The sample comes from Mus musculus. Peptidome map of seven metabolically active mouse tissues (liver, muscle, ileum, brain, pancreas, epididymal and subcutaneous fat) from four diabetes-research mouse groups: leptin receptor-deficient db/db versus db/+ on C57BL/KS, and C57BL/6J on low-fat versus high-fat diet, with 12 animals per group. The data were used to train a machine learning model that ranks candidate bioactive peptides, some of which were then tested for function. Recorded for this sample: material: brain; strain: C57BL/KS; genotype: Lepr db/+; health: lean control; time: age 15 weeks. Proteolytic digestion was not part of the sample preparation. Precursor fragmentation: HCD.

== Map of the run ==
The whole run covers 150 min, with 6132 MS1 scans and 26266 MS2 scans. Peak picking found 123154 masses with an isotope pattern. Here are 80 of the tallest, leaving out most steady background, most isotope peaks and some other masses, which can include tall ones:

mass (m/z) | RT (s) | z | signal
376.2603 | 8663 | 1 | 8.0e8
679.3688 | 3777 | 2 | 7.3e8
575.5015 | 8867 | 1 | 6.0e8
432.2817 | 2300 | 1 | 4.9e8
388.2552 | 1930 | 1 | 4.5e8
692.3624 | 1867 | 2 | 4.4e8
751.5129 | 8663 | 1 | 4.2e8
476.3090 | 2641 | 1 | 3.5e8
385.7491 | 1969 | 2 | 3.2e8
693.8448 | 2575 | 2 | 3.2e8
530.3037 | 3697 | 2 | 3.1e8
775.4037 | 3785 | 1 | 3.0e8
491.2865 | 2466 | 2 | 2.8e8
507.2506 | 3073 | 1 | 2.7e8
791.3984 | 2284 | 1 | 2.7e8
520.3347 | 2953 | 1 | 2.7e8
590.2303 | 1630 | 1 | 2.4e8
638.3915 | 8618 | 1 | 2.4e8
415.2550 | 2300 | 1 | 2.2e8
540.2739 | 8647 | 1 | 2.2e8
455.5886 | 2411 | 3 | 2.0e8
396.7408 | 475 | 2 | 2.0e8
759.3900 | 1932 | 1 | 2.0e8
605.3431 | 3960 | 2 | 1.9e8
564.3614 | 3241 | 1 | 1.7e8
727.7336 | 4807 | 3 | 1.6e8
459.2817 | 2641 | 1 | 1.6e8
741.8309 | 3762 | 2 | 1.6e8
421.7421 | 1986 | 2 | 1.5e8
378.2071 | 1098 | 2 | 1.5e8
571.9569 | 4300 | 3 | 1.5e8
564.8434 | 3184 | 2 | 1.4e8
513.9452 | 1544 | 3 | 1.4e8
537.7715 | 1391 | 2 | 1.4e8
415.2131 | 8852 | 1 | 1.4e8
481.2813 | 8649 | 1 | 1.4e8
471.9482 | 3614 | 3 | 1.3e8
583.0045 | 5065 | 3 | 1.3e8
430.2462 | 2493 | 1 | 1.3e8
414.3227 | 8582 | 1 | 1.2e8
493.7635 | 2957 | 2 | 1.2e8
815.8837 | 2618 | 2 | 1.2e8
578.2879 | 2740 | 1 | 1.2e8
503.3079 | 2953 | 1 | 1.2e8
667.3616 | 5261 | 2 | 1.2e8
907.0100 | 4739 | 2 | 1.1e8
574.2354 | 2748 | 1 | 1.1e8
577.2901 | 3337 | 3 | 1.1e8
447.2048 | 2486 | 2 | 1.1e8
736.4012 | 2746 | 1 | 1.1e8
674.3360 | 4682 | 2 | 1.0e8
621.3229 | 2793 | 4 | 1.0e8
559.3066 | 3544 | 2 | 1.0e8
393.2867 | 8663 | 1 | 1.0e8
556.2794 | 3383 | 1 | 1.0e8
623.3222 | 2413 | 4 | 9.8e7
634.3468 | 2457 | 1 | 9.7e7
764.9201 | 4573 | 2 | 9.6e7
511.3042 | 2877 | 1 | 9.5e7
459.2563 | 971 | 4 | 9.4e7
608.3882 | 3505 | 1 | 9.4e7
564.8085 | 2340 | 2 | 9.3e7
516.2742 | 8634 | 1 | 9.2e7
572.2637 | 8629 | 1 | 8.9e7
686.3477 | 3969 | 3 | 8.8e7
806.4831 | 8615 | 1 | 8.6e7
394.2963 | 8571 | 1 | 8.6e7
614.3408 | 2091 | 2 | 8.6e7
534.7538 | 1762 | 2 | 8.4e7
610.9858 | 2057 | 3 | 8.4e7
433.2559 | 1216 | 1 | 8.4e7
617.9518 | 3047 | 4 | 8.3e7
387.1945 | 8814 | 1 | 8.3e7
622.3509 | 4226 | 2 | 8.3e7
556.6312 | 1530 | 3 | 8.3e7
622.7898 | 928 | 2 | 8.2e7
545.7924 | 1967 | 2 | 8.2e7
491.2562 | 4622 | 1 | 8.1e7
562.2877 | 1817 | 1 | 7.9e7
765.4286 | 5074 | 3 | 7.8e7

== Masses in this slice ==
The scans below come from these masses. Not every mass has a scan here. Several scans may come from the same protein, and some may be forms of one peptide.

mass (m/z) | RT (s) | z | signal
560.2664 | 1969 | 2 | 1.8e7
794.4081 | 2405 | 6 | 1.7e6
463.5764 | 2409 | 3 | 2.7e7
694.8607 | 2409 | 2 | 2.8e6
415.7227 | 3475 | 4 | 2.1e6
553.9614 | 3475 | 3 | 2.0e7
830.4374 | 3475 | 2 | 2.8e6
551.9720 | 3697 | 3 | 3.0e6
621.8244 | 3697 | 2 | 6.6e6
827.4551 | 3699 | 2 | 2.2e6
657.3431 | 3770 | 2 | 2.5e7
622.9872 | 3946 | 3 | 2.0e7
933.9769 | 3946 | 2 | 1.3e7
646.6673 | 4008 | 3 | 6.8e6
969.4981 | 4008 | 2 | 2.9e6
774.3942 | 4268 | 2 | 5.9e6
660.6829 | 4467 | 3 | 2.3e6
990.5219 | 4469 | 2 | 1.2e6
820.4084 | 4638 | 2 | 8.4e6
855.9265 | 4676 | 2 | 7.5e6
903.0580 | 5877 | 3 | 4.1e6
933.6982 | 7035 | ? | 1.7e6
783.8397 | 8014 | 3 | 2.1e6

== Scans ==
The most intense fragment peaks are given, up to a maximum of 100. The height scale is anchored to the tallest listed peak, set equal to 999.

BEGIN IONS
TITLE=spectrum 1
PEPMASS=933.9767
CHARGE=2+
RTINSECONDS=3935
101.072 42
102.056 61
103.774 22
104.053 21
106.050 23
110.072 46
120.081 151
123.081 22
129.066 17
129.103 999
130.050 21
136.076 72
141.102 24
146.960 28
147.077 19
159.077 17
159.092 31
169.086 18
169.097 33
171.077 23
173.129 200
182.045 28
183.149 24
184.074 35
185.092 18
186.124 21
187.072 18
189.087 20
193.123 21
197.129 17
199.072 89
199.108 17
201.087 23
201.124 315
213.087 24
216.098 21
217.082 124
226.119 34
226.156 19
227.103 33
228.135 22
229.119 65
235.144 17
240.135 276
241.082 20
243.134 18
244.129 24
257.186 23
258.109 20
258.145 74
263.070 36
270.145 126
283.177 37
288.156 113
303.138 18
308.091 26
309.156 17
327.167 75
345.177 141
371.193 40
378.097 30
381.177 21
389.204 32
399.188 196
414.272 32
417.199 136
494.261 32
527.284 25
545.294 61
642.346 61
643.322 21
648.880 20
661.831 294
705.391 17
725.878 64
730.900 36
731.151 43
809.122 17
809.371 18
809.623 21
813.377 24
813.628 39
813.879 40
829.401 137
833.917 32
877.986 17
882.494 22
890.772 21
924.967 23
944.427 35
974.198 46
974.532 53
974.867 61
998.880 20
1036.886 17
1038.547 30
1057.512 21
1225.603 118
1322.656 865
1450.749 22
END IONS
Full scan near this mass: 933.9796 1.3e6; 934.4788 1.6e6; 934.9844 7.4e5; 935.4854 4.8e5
Rank 1: SLSEKPPAIDWAYYRA
Confidence: 99%
Other contenders: none close
Peak labels:
643.32,y5
829.40,y6
944.43,y7
1057.51,y8
1225.60,y10
1322.66,y11
661.83,y11++
1450.75,y12
725.88,y12++
833.92,y14++
201.12,b2
288.16,b3
417.20,b4
545.29,b5
642.35,b6
1038.55,b10
270.15,b3-H2O
399.19,b4-H2O
527.28,b5-H2O
173.13,a2
389.20,a4
924.97,parent-H2O++
141.10,PA-CO internal
169.10,PA internal
189.09,SE-CO internal
199.07,SE-H2O internal
217.08,SE internal
226.16,KP internal
229.12,ID internal
240.14,EK-H2O internal
258.15,EK internal
327.17,SEK-H2O internal
345.18,SEK internal
494.26,PPAID internal
102.06,Imm-E
136.08,Imm-Y
159.09,Imm-W

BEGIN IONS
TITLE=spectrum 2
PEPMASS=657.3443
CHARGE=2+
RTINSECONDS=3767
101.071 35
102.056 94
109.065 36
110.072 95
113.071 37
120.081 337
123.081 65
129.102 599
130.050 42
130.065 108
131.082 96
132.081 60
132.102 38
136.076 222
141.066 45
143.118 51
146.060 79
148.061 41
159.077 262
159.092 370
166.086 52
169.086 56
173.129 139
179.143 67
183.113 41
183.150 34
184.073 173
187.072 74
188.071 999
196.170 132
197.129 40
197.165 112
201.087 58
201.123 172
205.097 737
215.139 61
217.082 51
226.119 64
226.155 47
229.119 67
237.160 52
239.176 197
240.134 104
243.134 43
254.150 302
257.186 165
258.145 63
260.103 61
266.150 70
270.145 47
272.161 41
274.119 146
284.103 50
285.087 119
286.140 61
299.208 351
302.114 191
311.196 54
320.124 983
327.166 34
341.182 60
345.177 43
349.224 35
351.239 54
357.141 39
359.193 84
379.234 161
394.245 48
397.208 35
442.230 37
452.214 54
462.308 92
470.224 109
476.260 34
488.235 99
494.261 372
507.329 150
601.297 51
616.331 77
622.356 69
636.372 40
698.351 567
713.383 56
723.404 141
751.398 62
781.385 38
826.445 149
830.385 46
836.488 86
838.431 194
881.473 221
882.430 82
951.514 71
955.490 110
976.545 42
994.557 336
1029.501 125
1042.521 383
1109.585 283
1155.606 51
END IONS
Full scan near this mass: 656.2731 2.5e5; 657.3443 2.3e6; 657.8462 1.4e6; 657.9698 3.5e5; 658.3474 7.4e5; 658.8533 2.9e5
Rank 1: ASLSEKPPAIDW
Confidence: 99%
Other contenders: none close
Peak labels:
205.10,y1
320.12,y2
601.30,y5
698.35,y6
826.45,y7
955.49,y8
1042.52,y9
1155.61,y10
159.08,b2
272.16,b3
359.19,b4
488.24,b5
616.33,b6
713.38,b7
881.47,b9
994.56,b10
1109.59,b11
302.11,y2-H2O
141.07,b2-H2O
254.15,b3-H2O
341.18,b4-H2O
470.22,b5-H2O
397.21,b8-NH3++
976.55,b10-H2O
131.08,a2
173.13,SL-CO internal
183.11,SL-H2O internal
201.12,SL internal
217.08,SE internal
226.16,KP internal
229.12,ID internal
240.13,EK-H2O internal
258.15,EK internal
266.15,PPA internal
327.17,SEK-H2O internal
345.18,SEK internal
379.23,PPAI internal
394.25,KPPA internal
442.23,SEKP internal
494.26,PPAID internal
102.06,Imm-E
159.09,Imm-W

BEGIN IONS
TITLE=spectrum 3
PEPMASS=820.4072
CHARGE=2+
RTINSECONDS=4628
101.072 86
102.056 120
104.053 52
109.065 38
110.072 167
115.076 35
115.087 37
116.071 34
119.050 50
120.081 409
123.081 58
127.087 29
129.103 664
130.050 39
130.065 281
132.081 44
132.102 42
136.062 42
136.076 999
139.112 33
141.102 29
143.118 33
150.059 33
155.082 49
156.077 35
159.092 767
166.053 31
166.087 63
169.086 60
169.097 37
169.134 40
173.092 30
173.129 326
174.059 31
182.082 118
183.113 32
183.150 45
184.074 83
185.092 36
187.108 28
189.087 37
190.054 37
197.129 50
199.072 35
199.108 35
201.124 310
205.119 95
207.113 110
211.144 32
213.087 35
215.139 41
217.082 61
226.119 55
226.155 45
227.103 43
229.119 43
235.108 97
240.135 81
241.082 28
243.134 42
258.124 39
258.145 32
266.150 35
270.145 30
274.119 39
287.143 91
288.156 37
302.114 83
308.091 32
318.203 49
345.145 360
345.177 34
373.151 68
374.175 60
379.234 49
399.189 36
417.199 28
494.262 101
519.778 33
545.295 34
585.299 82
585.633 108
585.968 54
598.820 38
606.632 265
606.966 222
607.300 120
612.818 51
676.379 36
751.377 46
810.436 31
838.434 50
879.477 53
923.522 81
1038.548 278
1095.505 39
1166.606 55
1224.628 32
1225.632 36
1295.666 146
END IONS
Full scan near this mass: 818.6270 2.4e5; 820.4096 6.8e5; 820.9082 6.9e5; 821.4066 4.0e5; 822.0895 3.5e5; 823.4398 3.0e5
Against scan 1, the neutral mass is about 227.14 Da lighter. The peaks in common include that scan's b2, b3, b4, b5 and b10.
Rank 1: SLSEKPPAIDWAYY
Confidence: 99%
Other contenders: none close
Peak labels:
182.08,y1
345.15,y2
201.12,b2
288.16,b3
417.20,b4
545.30,b5
810.44,b8
923.52,b9
1038.55,b10
519.78,b10++
1224.63,b11
612.82,b11++
1295.67,b12
183.11,b2-H2O
270.15,b3-H2O
399.19,b4-H2O
173.13,a2
266.15,PPA internal
345.18,SEK internal
373.15,DWA internal
379.23,PPAI internal
494.26,PPAID internal
102.06,Imm-E
136.08,Imm-Y
159.09,Imm-W
1225.63,b11 iso1

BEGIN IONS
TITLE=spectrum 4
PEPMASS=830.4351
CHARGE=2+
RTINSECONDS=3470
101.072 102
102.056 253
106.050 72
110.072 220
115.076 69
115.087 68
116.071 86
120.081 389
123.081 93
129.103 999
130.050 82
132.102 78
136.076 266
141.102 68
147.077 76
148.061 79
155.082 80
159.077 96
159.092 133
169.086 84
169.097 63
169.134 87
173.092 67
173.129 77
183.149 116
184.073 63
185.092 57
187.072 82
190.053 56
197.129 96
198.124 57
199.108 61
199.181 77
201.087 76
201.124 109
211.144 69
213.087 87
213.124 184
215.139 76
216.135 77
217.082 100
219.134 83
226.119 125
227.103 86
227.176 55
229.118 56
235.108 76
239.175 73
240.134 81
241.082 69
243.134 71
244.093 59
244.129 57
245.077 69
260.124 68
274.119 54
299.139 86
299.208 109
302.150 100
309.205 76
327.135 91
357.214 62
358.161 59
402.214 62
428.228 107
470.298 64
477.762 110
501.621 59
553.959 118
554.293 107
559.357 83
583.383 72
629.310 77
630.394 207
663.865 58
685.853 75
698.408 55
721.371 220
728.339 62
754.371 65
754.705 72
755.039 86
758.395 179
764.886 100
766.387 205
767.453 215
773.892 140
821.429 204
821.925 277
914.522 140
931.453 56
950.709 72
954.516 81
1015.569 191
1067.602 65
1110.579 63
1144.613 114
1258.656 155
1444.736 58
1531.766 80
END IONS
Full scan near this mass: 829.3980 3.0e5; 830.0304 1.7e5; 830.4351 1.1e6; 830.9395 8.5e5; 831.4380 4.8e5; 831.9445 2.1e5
Rank 1: KSWNETFHARLASL
Confidence: 99%
Other contenders: none close
Peak labels:
132.10,y1
219.13,y2
559.36,y5
630.39,y6
767.45,y7
914.52,y8
1015.57,y9
1144.61,y10
1258.66,y11
1444.74,y12
1531.77,y13
766.39,y13++
216.14,b2
402.21,b3
629.31,b10++
685.85,b11++
721.37,b12++
764.89,b13++
201.12,y2-H2O
198.12,b2-H2O
199.11,b2-NH3
728.34,b6-H2O
821.43,parent-H2O++
821.93,parent-NH3++
102.06,Imm-E
110.07,Imm-H
120.08,Imm-F
159.09,Imm-W

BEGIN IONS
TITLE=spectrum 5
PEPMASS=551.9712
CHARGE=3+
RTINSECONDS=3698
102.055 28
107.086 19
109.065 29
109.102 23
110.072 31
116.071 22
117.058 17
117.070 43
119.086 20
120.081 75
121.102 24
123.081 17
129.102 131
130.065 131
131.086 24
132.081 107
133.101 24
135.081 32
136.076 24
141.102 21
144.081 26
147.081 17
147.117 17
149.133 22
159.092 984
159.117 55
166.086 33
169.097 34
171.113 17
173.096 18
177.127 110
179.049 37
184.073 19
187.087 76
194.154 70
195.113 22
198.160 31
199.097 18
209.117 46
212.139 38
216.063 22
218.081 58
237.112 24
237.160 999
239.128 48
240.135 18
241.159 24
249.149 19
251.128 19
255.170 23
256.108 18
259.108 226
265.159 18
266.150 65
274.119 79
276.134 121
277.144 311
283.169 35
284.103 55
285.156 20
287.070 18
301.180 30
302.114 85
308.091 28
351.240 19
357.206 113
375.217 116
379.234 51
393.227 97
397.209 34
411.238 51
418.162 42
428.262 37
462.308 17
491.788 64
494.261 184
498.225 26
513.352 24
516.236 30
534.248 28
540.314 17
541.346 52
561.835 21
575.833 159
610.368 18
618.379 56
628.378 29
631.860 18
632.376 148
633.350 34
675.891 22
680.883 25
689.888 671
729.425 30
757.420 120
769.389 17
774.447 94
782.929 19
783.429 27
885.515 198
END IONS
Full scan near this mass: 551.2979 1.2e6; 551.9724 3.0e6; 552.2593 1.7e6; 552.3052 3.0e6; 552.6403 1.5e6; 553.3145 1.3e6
Rank 1: RLASLSEKPPAIDWA
Confidence: 99%
Other contenders: none close
Peak labels:
276.13,y2
769.39,y7
428.26,b4
541.35,b5
628.38,b6
757.42,b7
885.52,b8
491.79,b9++
540.31,b10++
575.83,b11++
632.38,b12++
689.89,b13++
782.93,b14++
411.24,b4-NH3
610.37,b6-H2O
680.88,b13-H2O++
513.35,a5
729.43,a7
266.15,PPA internal
379.23,PPAI internal
397.21,PAID internal
494.26,PPAID internal
102.06,Imm-E
159.09,Imm-W
783.43,b14++ iso1

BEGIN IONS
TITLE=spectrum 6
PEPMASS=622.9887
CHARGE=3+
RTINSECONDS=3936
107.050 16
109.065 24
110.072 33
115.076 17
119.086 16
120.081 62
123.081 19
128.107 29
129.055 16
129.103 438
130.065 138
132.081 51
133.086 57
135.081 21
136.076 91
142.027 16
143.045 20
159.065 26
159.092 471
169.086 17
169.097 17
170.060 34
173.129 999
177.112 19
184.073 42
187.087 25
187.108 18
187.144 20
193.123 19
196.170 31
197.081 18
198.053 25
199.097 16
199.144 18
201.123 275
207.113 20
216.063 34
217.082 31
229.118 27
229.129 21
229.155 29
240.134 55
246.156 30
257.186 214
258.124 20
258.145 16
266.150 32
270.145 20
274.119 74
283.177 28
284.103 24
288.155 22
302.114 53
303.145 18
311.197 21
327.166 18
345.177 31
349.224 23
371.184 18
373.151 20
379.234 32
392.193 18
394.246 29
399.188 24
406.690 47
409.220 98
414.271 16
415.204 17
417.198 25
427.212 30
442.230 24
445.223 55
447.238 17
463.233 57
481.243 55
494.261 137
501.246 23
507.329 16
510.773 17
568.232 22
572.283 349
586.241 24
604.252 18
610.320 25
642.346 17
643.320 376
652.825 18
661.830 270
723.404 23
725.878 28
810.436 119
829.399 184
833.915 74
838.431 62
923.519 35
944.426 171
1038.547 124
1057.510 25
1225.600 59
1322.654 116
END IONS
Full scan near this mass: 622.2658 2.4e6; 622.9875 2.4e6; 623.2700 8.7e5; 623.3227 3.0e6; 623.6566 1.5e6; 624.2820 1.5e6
The same neutral mass as scan 1, at another charge and at about the same time. The peaks in common include that scan's y6, y7, y8, y10, y11, y11++, y12++ and y14++.
Rank 1: SLSEKPPAIDWAYYRA
Confidence: 99%
Other contenders: none close
Peak labels:
246.16,y2
409.22,y3
572.28,y4
643.32,y5
829.40,y6
415.20,y6++
944.43,y7
1057.51,y8
1225.60,y10
1322.65,y11
661.83,y11++
725.88,y12++
833.92,y14++
201.12,b2
288.16,b3
417.20,b4
642.35,b6
810.44,b8
923.52,b9
1038.55,b10
229.13,y2-NH3
392.19,y3-NH3
406.69,y6-NH3++
652.83,y11-H2O++
270.15,b3-H2O
399.19,b4-H2O
510.77,b10-H2O++
173.13,a2
169.10,PA internal
217.08,SE internal
229.12,ID internal
240.13,EK-H2O internal
258.12,WA internal
258.15,EK internal
266.15,PPA internal
274.12,DW-CO internal
302.11,DW internal
327.17,SEK-H2O internal
345.18,SEK internal
373.15,DWA internal
379.23,PPAI internal
394.25,KPPA internal
442.23,SEKP internal
494.26,PPAID internal
136.08,Imm-Y
159.09,Imm-W

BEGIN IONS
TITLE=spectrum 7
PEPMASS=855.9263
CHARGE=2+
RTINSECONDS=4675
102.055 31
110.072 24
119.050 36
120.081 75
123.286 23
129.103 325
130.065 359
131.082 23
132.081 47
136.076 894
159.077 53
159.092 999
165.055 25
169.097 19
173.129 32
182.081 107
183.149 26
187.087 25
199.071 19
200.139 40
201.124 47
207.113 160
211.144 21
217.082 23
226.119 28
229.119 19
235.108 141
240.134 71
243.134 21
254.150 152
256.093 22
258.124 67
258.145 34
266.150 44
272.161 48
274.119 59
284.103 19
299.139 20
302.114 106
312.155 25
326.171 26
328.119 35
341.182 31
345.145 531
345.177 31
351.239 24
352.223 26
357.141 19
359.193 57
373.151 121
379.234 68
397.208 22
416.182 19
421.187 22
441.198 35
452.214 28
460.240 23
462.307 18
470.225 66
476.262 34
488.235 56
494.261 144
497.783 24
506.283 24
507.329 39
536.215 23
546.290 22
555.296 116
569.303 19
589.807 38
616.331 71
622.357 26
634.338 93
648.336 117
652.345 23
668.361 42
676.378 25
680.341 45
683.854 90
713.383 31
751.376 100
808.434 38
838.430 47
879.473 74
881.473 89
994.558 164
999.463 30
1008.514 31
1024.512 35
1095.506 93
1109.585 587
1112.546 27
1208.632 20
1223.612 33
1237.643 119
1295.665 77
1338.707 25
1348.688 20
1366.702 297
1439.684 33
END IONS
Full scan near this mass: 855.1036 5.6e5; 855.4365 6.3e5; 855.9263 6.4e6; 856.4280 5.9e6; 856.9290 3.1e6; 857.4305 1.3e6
Against scan 3, the neutral mass is about 71.04 Da heavier. The peaks in common include scan 3's y1 and y2. Moved by the same mass: scan 3's b2 to 272.16 (b3 here), b3 to 359.19 (b4 here), b4 to 488.24 (b5 here), b5 to 616.33 (b6 here), b8 to 881.47 (b9 here).
Rank 1: ASLSEKPPAIDWAYY
Confidence: 99%
Other contenders: none close
Peak labels:
182.08,y1
345.15,y2
416.18,y3
1095.51,y9
1223.61,y10
1439.68,y12
159.08,b2
272.16,b3
359.19,b4
488.24,b5
616.33,b6
713.38,b7
881.47,b9
994.56,b10
497.78,b10++
1109.59,b11
555.30,b11++
1295.67,b12
648.34,b12++
1366.70,b13
683.85,b13++
254.15,b3-H2O
341.18,b4-H2O
470.23,b5-H2O
397.21,b8-NH3++
546.29,b11-H2O++
1348.69,b13-H2O
131.08,a2
460.24,a5
1338.71,a13
169.10,PA internal
173.13,SL-CO internal
199.07,SE-H2O internal
201.12,SL internal
207.11,AY-CO internal
217.08,SE internal
229.12,ID internal
235.11,AY internal
240.13,EK-H2O internal
258.12,WA internal
258.15,EK internal
266.15,PPA internal
274.12,DW-CO internal
302.11,DW internal
345.18,SEK internal
373.15,DWA internal
379.23,PPAI internal
421.19,WAY internal
494.26,PPAID internal
536.22,DWAY internal
680.34,PPAIDW internal
102.06,Imm-E
136.08,Imm-Y
159.09,Imm-W

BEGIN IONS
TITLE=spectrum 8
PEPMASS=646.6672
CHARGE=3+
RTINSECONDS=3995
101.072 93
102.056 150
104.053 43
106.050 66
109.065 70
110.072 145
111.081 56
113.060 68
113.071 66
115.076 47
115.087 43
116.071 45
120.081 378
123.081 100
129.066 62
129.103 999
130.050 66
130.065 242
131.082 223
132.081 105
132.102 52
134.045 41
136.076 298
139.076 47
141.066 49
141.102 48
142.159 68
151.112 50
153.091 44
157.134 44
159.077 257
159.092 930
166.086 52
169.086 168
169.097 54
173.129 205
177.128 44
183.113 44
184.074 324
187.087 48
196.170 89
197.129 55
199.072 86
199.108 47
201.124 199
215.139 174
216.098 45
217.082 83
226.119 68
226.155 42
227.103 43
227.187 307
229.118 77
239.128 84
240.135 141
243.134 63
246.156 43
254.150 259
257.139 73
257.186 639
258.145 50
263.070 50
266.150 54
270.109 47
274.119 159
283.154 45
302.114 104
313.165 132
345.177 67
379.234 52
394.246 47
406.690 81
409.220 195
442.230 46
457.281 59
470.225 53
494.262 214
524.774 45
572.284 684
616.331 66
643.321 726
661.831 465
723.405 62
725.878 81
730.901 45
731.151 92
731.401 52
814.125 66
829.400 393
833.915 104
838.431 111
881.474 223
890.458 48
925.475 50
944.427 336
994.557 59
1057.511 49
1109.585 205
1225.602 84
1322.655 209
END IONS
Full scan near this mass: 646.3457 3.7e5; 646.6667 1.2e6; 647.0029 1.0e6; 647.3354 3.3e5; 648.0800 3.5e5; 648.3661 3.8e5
Compared with scan 6, this peptide measures about 71.04 Da heavier. Recurring here: scan 6's y6, y7, y8, y10, y11, y11++, y12++ and y14++. Shifted by that mass: scan 6's b8 to 881.47 (b9 here), b9 to 994.56 (b10 here), b10 to 1109.59 (b11 here).
Rank 1: ASLSEKPPAIDWAYYRA
Confidence: 99%
Other contenders: none close
Peak labels:
246.16,y2
409.22,y3
572.28,y4
643.32,y5
829.40,y6
944.43,y7
1057.51,y8
1225.60,y10
1322.66,y11
661.83,y11++
725.88,y12++
833.92,y14++
890.46,y15++
159.08,b2
616.33,b6
881.47,b9
994.56,b10
1109.59,b11
406.69,y6-NH3++
141.07,b2-H2O
254.15,b3-H2O
470.23,b5-H2O
131.08,a2
141.10,PA-CO internal
169.10,PA internal
173.13,SL-CO internal
183.11,SL-H2O internal
199.07,SE-H2O internal
201.12,SL internal
217.08,SE internal
226.16,KP internal
229.12,ID internal
240.14,EK-H2O internal
258.15,EK internal
266.15,PPA internal
274.12,DW-CO internal
302.11,DW internal
345.18,SEK internal
379.23,PPAI internal
394.25,KPPA internal
442.23,SEKP internal
494.26,PPAID internal
102.06,Imm-E
136.08,Imm-Y
159.09,Imm-W

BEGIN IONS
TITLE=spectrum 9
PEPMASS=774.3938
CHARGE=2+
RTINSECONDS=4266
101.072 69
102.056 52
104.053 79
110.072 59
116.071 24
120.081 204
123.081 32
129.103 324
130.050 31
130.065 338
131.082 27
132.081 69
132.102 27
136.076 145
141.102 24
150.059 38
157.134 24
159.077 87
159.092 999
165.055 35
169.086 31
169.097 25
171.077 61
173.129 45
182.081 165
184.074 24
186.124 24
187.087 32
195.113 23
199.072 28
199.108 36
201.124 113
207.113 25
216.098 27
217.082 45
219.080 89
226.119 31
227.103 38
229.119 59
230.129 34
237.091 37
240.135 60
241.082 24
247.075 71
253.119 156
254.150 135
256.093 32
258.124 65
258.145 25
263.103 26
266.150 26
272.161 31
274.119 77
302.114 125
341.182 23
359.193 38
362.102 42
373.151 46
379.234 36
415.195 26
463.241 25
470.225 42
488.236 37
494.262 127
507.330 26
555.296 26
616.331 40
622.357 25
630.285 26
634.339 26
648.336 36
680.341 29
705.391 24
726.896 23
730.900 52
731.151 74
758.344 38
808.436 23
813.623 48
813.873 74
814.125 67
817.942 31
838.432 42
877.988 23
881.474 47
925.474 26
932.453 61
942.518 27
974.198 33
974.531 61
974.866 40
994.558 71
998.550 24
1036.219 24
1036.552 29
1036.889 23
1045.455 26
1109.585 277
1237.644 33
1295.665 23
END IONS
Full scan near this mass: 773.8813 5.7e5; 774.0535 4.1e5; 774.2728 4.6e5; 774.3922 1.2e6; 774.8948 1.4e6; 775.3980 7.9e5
Against scan 7, this peptide measures about 163.06 Da lighter. Shared peaks include that scan's b6, b9, b10, b11, b11++, b12, b12++ and y1. Shifted by that mass: scan 7's y3 to 253.12 (y2 here), y9 to 932.45 (y8 here).
Rank 1: ASLSEKPPAIDWAY
Confidence: 99%
Other contenders: none close
Peak labels:
182.08,y1
253.12,y2
932.45,y8
159.08,b2
272.16,b3
359.19,b4
488.24,b5
616.33,b6
881.47,b9
994.56,b10
1109.59,b11
555.30,b11++
1295.67,b12
648.34,b12++
254.15,b3-H2O
341.18,b4-H2O
470.23,b5-H2O
131.08,a2
266.15,PPA internal
373.15,DWA internal
379.23,PPAI internal
415.20,IDW internal
494.26,PPAID internal
680.34,PPAIDW internal
102.06,Imm-E
136.08,Imm-Y
159.09,Imm-W

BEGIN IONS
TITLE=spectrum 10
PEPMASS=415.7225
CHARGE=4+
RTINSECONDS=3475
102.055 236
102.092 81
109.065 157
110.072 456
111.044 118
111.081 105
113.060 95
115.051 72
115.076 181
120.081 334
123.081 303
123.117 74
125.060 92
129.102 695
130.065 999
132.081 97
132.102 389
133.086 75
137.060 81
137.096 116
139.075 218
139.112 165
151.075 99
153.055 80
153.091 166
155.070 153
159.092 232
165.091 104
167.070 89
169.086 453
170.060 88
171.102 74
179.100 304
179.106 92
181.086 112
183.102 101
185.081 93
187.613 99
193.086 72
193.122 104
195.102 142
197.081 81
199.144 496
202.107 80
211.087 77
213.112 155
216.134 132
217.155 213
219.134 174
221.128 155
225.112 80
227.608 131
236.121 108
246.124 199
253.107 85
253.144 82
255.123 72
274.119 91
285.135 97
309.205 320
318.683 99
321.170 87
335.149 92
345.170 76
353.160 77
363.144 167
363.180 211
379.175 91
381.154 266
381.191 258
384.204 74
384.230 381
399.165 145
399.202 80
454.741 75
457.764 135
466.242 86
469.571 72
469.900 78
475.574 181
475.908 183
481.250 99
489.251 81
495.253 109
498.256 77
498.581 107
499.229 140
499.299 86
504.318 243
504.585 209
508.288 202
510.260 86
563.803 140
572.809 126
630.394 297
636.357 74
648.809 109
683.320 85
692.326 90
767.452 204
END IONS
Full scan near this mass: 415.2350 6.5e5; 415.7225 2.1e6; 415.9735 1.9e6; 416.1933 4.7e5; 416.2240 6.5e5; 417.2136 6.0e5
The same neutral mass as scan 4, in a different charge state and at about the same time. Recurring here: that scan's b2, y1, y2, y6 and y7.
Rank 1: KSWNETFHARLASL
Confidence: 99%
Other contenders: none close
Peak labels:
132.10,y1
219.13,y2
630.39,y6
767.45,y7
384.23,y7++
457.76,y8++
508.29,y9++
572.81,y10++
216.13,b2
481.25,b12+++
510.26,b13+++
563.80,y10-H2O++
384.20,b3-H2O
499.23,b4-NH3
102.06,Imm-E
110.07,Imm-H
120.08,Imm-F
159.09,Imm-W

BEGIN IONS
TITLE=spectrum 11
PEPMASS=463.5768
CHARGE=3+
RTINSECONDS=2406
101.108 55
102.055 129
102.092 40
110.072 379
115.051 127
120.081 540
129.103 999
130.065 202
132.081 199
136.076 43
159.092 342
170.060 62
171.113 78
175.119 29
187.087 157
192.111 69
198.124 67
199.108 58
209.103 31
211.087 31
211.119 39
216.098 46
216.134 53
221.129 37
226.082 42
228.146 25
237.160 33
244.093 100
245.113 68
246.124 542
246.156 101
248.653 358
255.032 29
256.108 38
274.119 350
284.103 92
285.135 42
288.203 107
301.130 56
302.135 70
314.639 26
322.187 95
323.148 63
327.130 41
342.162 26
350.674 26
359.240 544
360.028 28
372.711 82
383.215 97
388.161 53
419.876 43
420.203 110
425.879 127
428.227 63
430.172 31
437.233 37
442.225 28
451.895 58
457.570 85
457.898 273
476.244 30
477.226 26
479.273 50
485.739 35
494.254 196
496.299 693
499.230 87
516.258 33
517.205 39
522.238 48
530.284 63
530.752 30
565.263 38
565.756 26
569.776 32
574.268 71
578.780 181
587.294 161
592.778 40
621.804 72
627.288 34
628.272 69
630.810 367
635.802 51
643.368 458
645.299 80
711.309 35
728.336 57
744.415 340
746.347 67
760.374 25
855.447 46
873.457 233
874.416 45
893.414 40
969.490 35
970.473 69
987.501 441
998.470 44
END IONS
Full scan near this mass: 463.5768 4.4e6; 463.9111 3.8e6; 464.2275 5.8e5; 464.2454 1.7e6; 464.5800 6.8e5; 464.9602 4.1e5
Relative to scan 4, the neutral mass is about 271.15 Da lighter. Recurring here: that scan's b2. Shifted by that mass: that scan's y5 to 288.20 (y2 here), y6 to 359.24 (y3 here), y7 to 496.30 (y4 here), y8 to 643.37 (y5 here), y9 to 744.42 (y6 here).
Rank 1: KSWNETFHARL
Confidence: 99%
Other contenders: none close
Peak labels:
288.20,y2
359.24,y3
496.30,y4
248.65,y4++
643.37,y5
322.19,y5++
744.42,y6
372.71,y6++
873.46,y7
437.23,y7++
987.50,y8
494.25,y8++
587.29,y9++
630.81,y10++
216.13,b2
516.26,b4
645.30,b5
746.35,b6
893.41,b7
479.27,y4-NH3
855.45,y7-H2O
428.23,y7-H2O++
969.49,y8-H2O
970.47,y8-NH3
485.74,y8-NH3++
578.78,y9-NH3++
621.80,y10-H2O++
198.12,b2-H2O
199.11,b2-NH3
499.23,b4-NH3
627.29,b5-H2O
628.27,b5-NH3
314.64,b5-NH3++
728.34,b6-H2O
101.11,a1
457.57,parent-H2O+++
457.90,parent-NH3+++
209.10,HA internal
216.10,NE-CO internal
226.08,NE-H2O internal
228.15,AR internal
244.09,NE internal
246.12,SW-CO internal
256.11,SW-H2O internal
274.12,SW internal
285.14,FH internal
301.13,WN internal
388.16,SWN internal
430.17,WNE internal
517.21,SWNE internal
102.06,Imm-E
110.07,Imm-H
120.08,Imm-F
159.09,Imm-W

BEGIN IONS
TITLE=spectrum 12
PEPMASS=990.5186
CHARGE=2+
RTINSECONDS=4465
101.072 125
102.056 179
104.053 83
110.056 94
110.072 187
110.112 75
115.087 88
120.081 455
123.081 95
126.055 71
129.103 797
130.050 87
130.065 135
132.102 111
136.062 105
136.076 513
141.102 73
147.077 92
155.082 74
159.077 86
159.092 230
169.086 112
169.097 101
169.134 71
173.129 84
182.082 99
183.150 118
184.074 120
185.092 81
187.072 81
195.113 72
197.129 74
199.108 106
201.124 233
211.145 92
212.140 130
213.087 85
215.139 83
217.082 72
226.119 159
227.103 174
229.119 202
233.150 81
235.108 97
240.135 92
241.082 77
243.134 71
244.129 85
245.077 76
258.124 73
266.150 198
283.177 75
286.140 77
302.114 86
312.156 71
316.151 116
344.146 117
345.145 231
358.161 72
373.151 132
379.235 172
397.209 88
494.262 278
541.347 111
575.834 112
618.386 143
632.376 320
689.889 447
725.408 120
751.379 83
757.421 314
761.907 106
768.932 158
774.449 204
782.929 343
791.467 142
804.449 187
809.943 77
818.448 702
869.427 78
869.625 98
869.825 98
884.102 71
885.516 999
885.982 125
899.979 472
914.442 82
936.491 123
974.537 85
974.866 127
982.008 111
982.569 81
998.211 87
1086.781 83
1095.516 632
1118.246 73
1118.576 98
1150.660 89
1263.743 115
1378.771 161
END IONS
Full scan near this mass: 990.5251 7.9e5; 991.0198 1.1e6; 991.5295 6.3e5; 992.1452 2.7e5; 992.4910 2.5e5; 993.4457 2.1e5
Compared with scan 7, this peptide measures about 269.18 Da heavier. The peaks in common include scan 7's y1, y2 and y9. Moved by the same mass: scan 7's b3 to 541.35 (b5 here), b5 to 757.42 (b7 here), b6 to 885.52 (b8 here), b7 to 982.57 (b9 here), b9 to 1150.66 (b11 here).
Rank 1: RLASLSEKPPAIDWAYY
Confidence: 99%
Other contenders: none close
Peak labels:
182.08,y1
345.15,y2
1095.52,y9
541.35,b5
757.42,b7
885.52,b8
982.57,b9
1150.66,b11
575.83,b11++
1263.74,b12
632.38,b12++
1378.77,b13
689.89,b13++
782.93,b14++
818.45,b15++
899.98,b16++
982.01,parent-NH3++
266.15,PPA internal
373.15,DWA internal
379.24,PPAI internal
397.21,PAID internal
494.26,PPAID internal
102.06,Imm-E
136.08,Imm-Y
159.09,Imm-W

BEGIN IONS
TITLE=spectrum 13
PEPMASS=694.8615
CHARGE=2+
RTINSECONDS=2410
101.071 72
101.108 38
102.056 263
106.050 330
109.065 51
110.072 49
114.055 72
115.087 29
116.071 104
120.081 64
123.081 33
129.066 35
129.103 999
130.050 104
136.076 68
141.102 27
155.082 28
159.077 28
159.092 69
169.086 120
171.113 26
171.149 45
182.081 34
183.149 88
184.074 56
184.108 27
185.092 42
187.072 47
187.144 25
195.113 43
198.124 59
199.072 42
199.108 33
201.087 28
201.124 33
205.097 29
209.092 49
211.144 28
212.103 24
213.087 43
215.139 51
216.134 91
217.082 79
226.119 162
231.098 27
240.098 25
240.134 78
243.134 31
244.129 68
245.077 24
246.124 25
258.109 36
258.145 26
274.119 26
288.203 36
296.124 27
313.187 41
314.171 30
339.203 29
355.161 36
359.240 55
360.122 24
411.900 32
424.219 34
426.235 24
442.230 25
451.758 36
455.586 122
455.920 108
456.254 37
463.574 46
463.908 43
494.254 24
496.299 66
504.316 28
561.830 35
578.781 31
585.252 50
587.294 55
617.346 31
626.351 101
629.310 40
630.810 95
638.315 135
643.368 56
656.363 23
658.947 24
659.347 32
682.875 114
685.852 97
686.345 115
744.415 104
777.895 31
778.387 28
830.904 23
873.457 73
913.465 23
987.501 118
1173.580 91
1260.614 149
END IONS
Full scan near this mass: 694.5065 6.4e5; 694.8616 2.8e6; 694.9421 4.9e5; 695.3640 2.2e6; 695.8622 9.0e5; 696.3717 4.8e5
The same neutral mass as scan 11, at another charge and at about the same time. Recurring here: scan 11's y4, y5, y6, y7, y8, y8++, y9++ and y10++.
Rank 1: KSWNETFHARL
Confidence: 99%
Other contenders: none close
Peak labels:
288.20,y2
359.24,y3
496.30,y4
643.37,y5
744.42,y6
873.46,y7
987.50,y8
494.25,y8++
1173.58,y9
587.29,y9++
1260.61,y10
630.81,y10++
216.13,b2
629.31,b10++
578.78,y9-NH3++
198.12,b2-H2O
199.11,b2-NH3
101.11,a1
685.85,parent-H2O++
686.35,parent-NH3++
102.06,Imm-E
110.07,Imm-H
120.08,Imm-F
159.09,Imm-W

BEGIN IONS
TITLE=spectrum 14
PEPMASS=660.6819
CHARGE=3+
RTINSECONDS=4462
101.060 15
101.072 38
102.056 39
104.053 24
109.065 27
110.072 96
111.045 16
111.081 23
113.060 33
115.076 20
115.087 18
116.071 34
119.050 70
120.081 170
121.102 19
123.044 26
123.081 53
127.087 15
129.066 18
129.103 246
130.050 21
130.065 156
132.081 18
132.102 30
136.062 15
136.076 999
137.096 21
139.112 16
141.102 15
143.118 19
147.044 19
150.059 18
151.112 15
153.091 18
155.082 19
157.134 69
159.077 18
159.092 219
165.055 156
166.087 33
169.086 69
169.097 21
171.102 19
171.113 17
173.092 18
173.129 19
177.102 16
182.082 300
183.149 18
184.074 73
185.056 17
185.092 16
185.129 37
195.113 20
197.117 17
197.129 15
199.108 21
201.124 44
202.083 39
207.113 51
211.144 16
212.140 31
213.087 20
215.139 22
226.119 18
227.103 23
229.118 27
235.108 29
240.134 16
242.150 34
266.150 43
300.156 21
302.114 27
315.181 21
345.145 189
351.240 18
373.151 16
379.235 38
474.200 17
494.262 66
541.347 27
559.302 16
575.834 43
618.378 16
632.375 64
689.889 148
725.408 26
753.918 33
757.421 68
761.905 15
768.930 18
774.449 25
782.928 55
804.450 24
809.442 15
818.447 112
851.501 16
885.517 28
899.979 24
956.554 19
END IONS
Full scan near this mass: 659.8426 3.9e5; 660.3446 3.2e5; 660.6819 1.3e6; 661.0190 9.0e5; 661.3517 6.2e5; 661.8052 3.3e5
Same neutral mass as scan 12, in a different charge state and at about the same time. The peaks in common include scan 12's b11++, b12++, b13++, b14++, b15++, b16++, y1 and y2.
Rank 1: RLASLSEKPPAIDWAYY
Confidence: 99%
Other contenders: none close
Peak labels:
182.08,y1
345.15,y2
541.35,b5
757.42,b7
885.52,b8
575.83,b11++
632.38,b12++
689.89,b13++
782.93,b14++
818.45,b15++
899.98,b16++
127.09,b2-NH3++
809.44,b15-H2O++
141.10,PA-CO internal
157.13,LA-CO internal
159.08,AS internal
169.10,PA internal
173.13,SL-CO internal
185.13,LA internal
195.11,PP internal
201.12,SL internal
207.11,AY-CO internal
229.12,ID internal
235.11,AY internal
266.15,PPA internal
300.16,AID internal
302.11,DW internal
373.15,DWA internal
379.24,PPAI internal
494.26,PPAID internal
102.06,Imm-E
136.08,Imm-Y
159.09,Imm-W

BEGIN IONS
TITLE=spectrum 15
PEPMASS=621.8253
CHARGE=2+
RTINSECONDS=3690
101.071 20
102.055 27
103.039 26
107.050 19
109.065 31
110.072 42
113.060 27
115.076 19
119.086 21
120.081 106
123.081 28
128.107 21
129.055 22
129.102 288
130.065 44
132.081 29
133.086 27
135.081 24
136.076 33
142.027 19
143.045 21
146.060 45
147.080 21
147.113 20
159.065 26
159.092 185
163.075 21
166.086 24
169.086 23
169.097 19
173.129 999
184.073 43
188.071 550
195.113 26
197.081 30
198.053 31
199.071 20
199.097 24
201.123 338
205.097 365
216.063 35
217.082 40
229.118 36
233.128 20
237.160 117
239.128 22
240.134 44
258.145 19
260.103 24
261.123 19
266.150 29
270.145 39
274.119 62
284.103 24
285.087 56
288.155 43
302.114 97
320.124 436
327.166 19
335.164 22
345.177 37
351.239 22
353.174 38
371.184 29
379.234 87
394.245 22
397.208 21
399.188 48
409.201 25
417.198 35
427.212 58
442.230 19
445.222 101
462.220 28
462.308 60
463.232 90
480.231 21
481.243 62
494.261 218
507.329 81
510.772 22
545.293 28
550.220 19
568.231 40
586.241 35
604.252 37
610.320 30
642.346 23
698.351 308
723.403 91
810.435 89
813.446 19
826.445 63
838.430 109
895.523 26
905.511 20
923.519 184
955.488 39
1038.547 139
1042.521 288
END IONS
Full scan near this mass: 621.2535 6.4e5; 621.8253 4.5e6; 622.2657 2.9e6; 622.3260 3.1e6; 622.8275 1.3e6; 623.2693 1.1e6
Compared with scan 2, this peptide measures about 71.04 Da lighter. The peaks in common include that scan's y1, y2, y6, y7, y8 and y9. Shifted by that mass: scan 2's b3 to 201.12 (b2 here), b4 to 288.16 (b3 here), b5 to 417.20 (b4 here), b6 to 545.29 (b5 here), b7 to 642.35 (b6 here).
Rank 1: SLSEKPPAIDW
Confidence: 99%
Other contenders: none close
Peak labels:
205.10,y1
320.12,y2
698.35,y6
826.45,y7
955.49,y8
1042.52,y9
201.12,b2
288.16,b3
417.20,b4
545.29,b5
642.35,b6
810.44,b8
923.52,b9
1038.55,b10
302.11,y2-H2O
270.15,b3-H2O
399.19,b4-H2O
397.21,b8-NH3++
905.51,b9-H2O
510.77,b10-H2O++
173.13,a2
895.52,a9
169.10,PA internal
195.11,PP internal
199.07,SE-H2O internal
217.08,SE internal
229.12,ID internal
240.13,EK-H2O internal
258.15,EK internal
266.15,PPA internal
327.17,SEK-H2O internal
345.18,SEK internal
379.23,PPAI internal
394.25,KPPA internal
442.23,SEKP internal
494.26,PPAID internal
102.06,Imm-E
159.09,Imm-W

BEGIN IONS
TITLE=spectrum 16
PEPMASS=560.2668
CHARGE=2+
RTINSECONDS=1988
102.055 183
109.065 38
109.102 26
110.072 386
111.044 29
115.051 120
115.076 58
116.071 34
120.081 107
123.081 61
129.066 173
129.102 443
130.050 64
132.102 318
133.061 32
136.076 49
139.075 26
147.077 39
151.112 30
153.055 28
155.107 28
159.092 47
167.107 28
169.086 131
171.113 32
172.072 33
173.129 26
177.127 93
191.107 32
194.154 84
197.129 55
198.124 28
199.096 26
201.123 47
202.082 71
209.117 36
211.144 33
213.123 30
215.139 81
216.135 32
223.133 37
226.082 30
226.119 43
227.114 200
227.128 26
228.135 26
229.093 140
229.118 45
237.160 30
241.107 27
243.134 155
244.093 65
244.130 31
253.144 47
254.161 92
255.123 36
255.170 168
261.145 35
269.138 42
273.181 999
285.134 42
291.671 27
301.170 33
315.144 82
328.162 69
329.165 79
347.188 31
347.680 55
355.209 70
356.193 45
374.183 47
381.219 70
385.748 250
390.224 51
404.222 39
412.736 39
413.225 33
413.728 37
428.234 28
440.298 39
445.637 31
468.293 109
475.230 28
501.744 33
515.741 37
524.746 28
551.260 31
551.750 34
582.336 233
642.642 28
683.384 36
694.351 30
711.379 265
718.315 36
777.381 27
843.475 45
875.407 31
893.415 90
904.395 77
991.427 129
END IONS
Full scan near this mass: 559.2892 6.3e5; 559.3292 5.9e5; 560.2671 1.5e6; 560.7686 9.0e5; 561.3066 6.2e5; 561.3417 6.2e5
Against scan 13, the neutral mass is about 269.19 Da lighter. Shared peaks include scan 13's b2. Moved by the same mass: scan 13's y4 to 227.11 (y2 here), y5 to 374.18 (y3 here), y6 to 475.23 (y4 here), y8 to 718.32 (y6 here), y9 to 904.40 (y7 here).
Rank 1: KSWNETFHA
Confidence: 99%
Other contenders: none close
Peak labels:
227.11,y2
374.18,y3
475.23,y4
718.32,y6
904.40,y7
991.43,y8
216.14,b2
893.42,b7
515.74,b8++
198.12,b2-H2O
875.41,b7-H2O
551.26,parent-H2O++
551.75,parent-NH3++
102.06,Imm-E
110.07,Imm-H
120.08,Imm-F
159.09,Imm-W

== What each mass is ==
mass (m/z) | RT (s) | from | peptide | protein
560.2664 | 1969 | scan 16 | KSWNETFHA | Atp5pd
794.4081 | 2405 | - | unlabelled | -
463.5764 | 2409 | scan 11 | KSWNETFHARL | Atp5pd
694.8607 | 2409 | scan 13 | KSWNETFHARL | Atp5pd
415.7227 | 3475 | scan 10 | KSWNETFHARLASL | Atp5pd
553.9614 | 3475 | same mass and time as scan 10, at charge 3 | KSWNETFHARLASL | Atp5pd
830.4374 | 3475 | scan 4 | KSWNETFHARLASL | Atp5pd
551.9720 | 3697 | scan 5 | RLASLSEKPPAIDWA | Atp5pd
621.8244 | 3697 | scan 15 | SLSEKPPAIDW | Atp5pd
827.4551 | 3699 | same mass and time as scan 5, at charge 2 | RLASLSEKPPAIDWA | Atp5pd
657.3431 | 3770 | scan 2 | ASLSEKPPAIDW | Atp5pd
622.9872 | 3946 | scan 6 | SLSEKPPAIDWAYYRA | Atp5pd
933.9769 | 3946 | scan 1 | SLSEKPPAIDWAYYRA | Atp5pd
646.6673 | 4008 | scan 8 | ASLSEKPPAIDWAYYRA | Atp5pd
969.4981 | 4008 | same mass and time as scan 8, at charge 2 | ASLSEKPPAIDWAYYRA | Atp5pd
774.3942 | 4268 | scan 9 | ASLSEKPPAIDWAY | Atp5pd
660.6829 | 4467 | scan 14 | RLASLSEKPPAIDWAYY | Atp5pd
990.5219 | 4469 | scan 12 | RLASLSEKPPAIDWAYY | Atp5pd
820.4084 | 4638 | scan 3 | SLSEKPPAIDWAYY | Atp5pd
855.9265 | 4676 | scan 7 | ASLSEKPPAIDWAYY | Atp5pd
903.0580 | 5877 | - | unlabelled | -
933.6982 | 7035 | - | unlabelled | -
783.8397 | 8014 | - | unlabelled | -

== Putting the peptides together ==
- Scans 1, 2, 3, 4, 5, 6, 7, 8, 9, 10, 11, 12, 13, 14, 15 and 16: 12 peptides of ATP synthase peripheral stalk subunit d, mitochondrial (Atp5pd, Q9DCX2). These scans cover residues 32-59 of its 161 residues.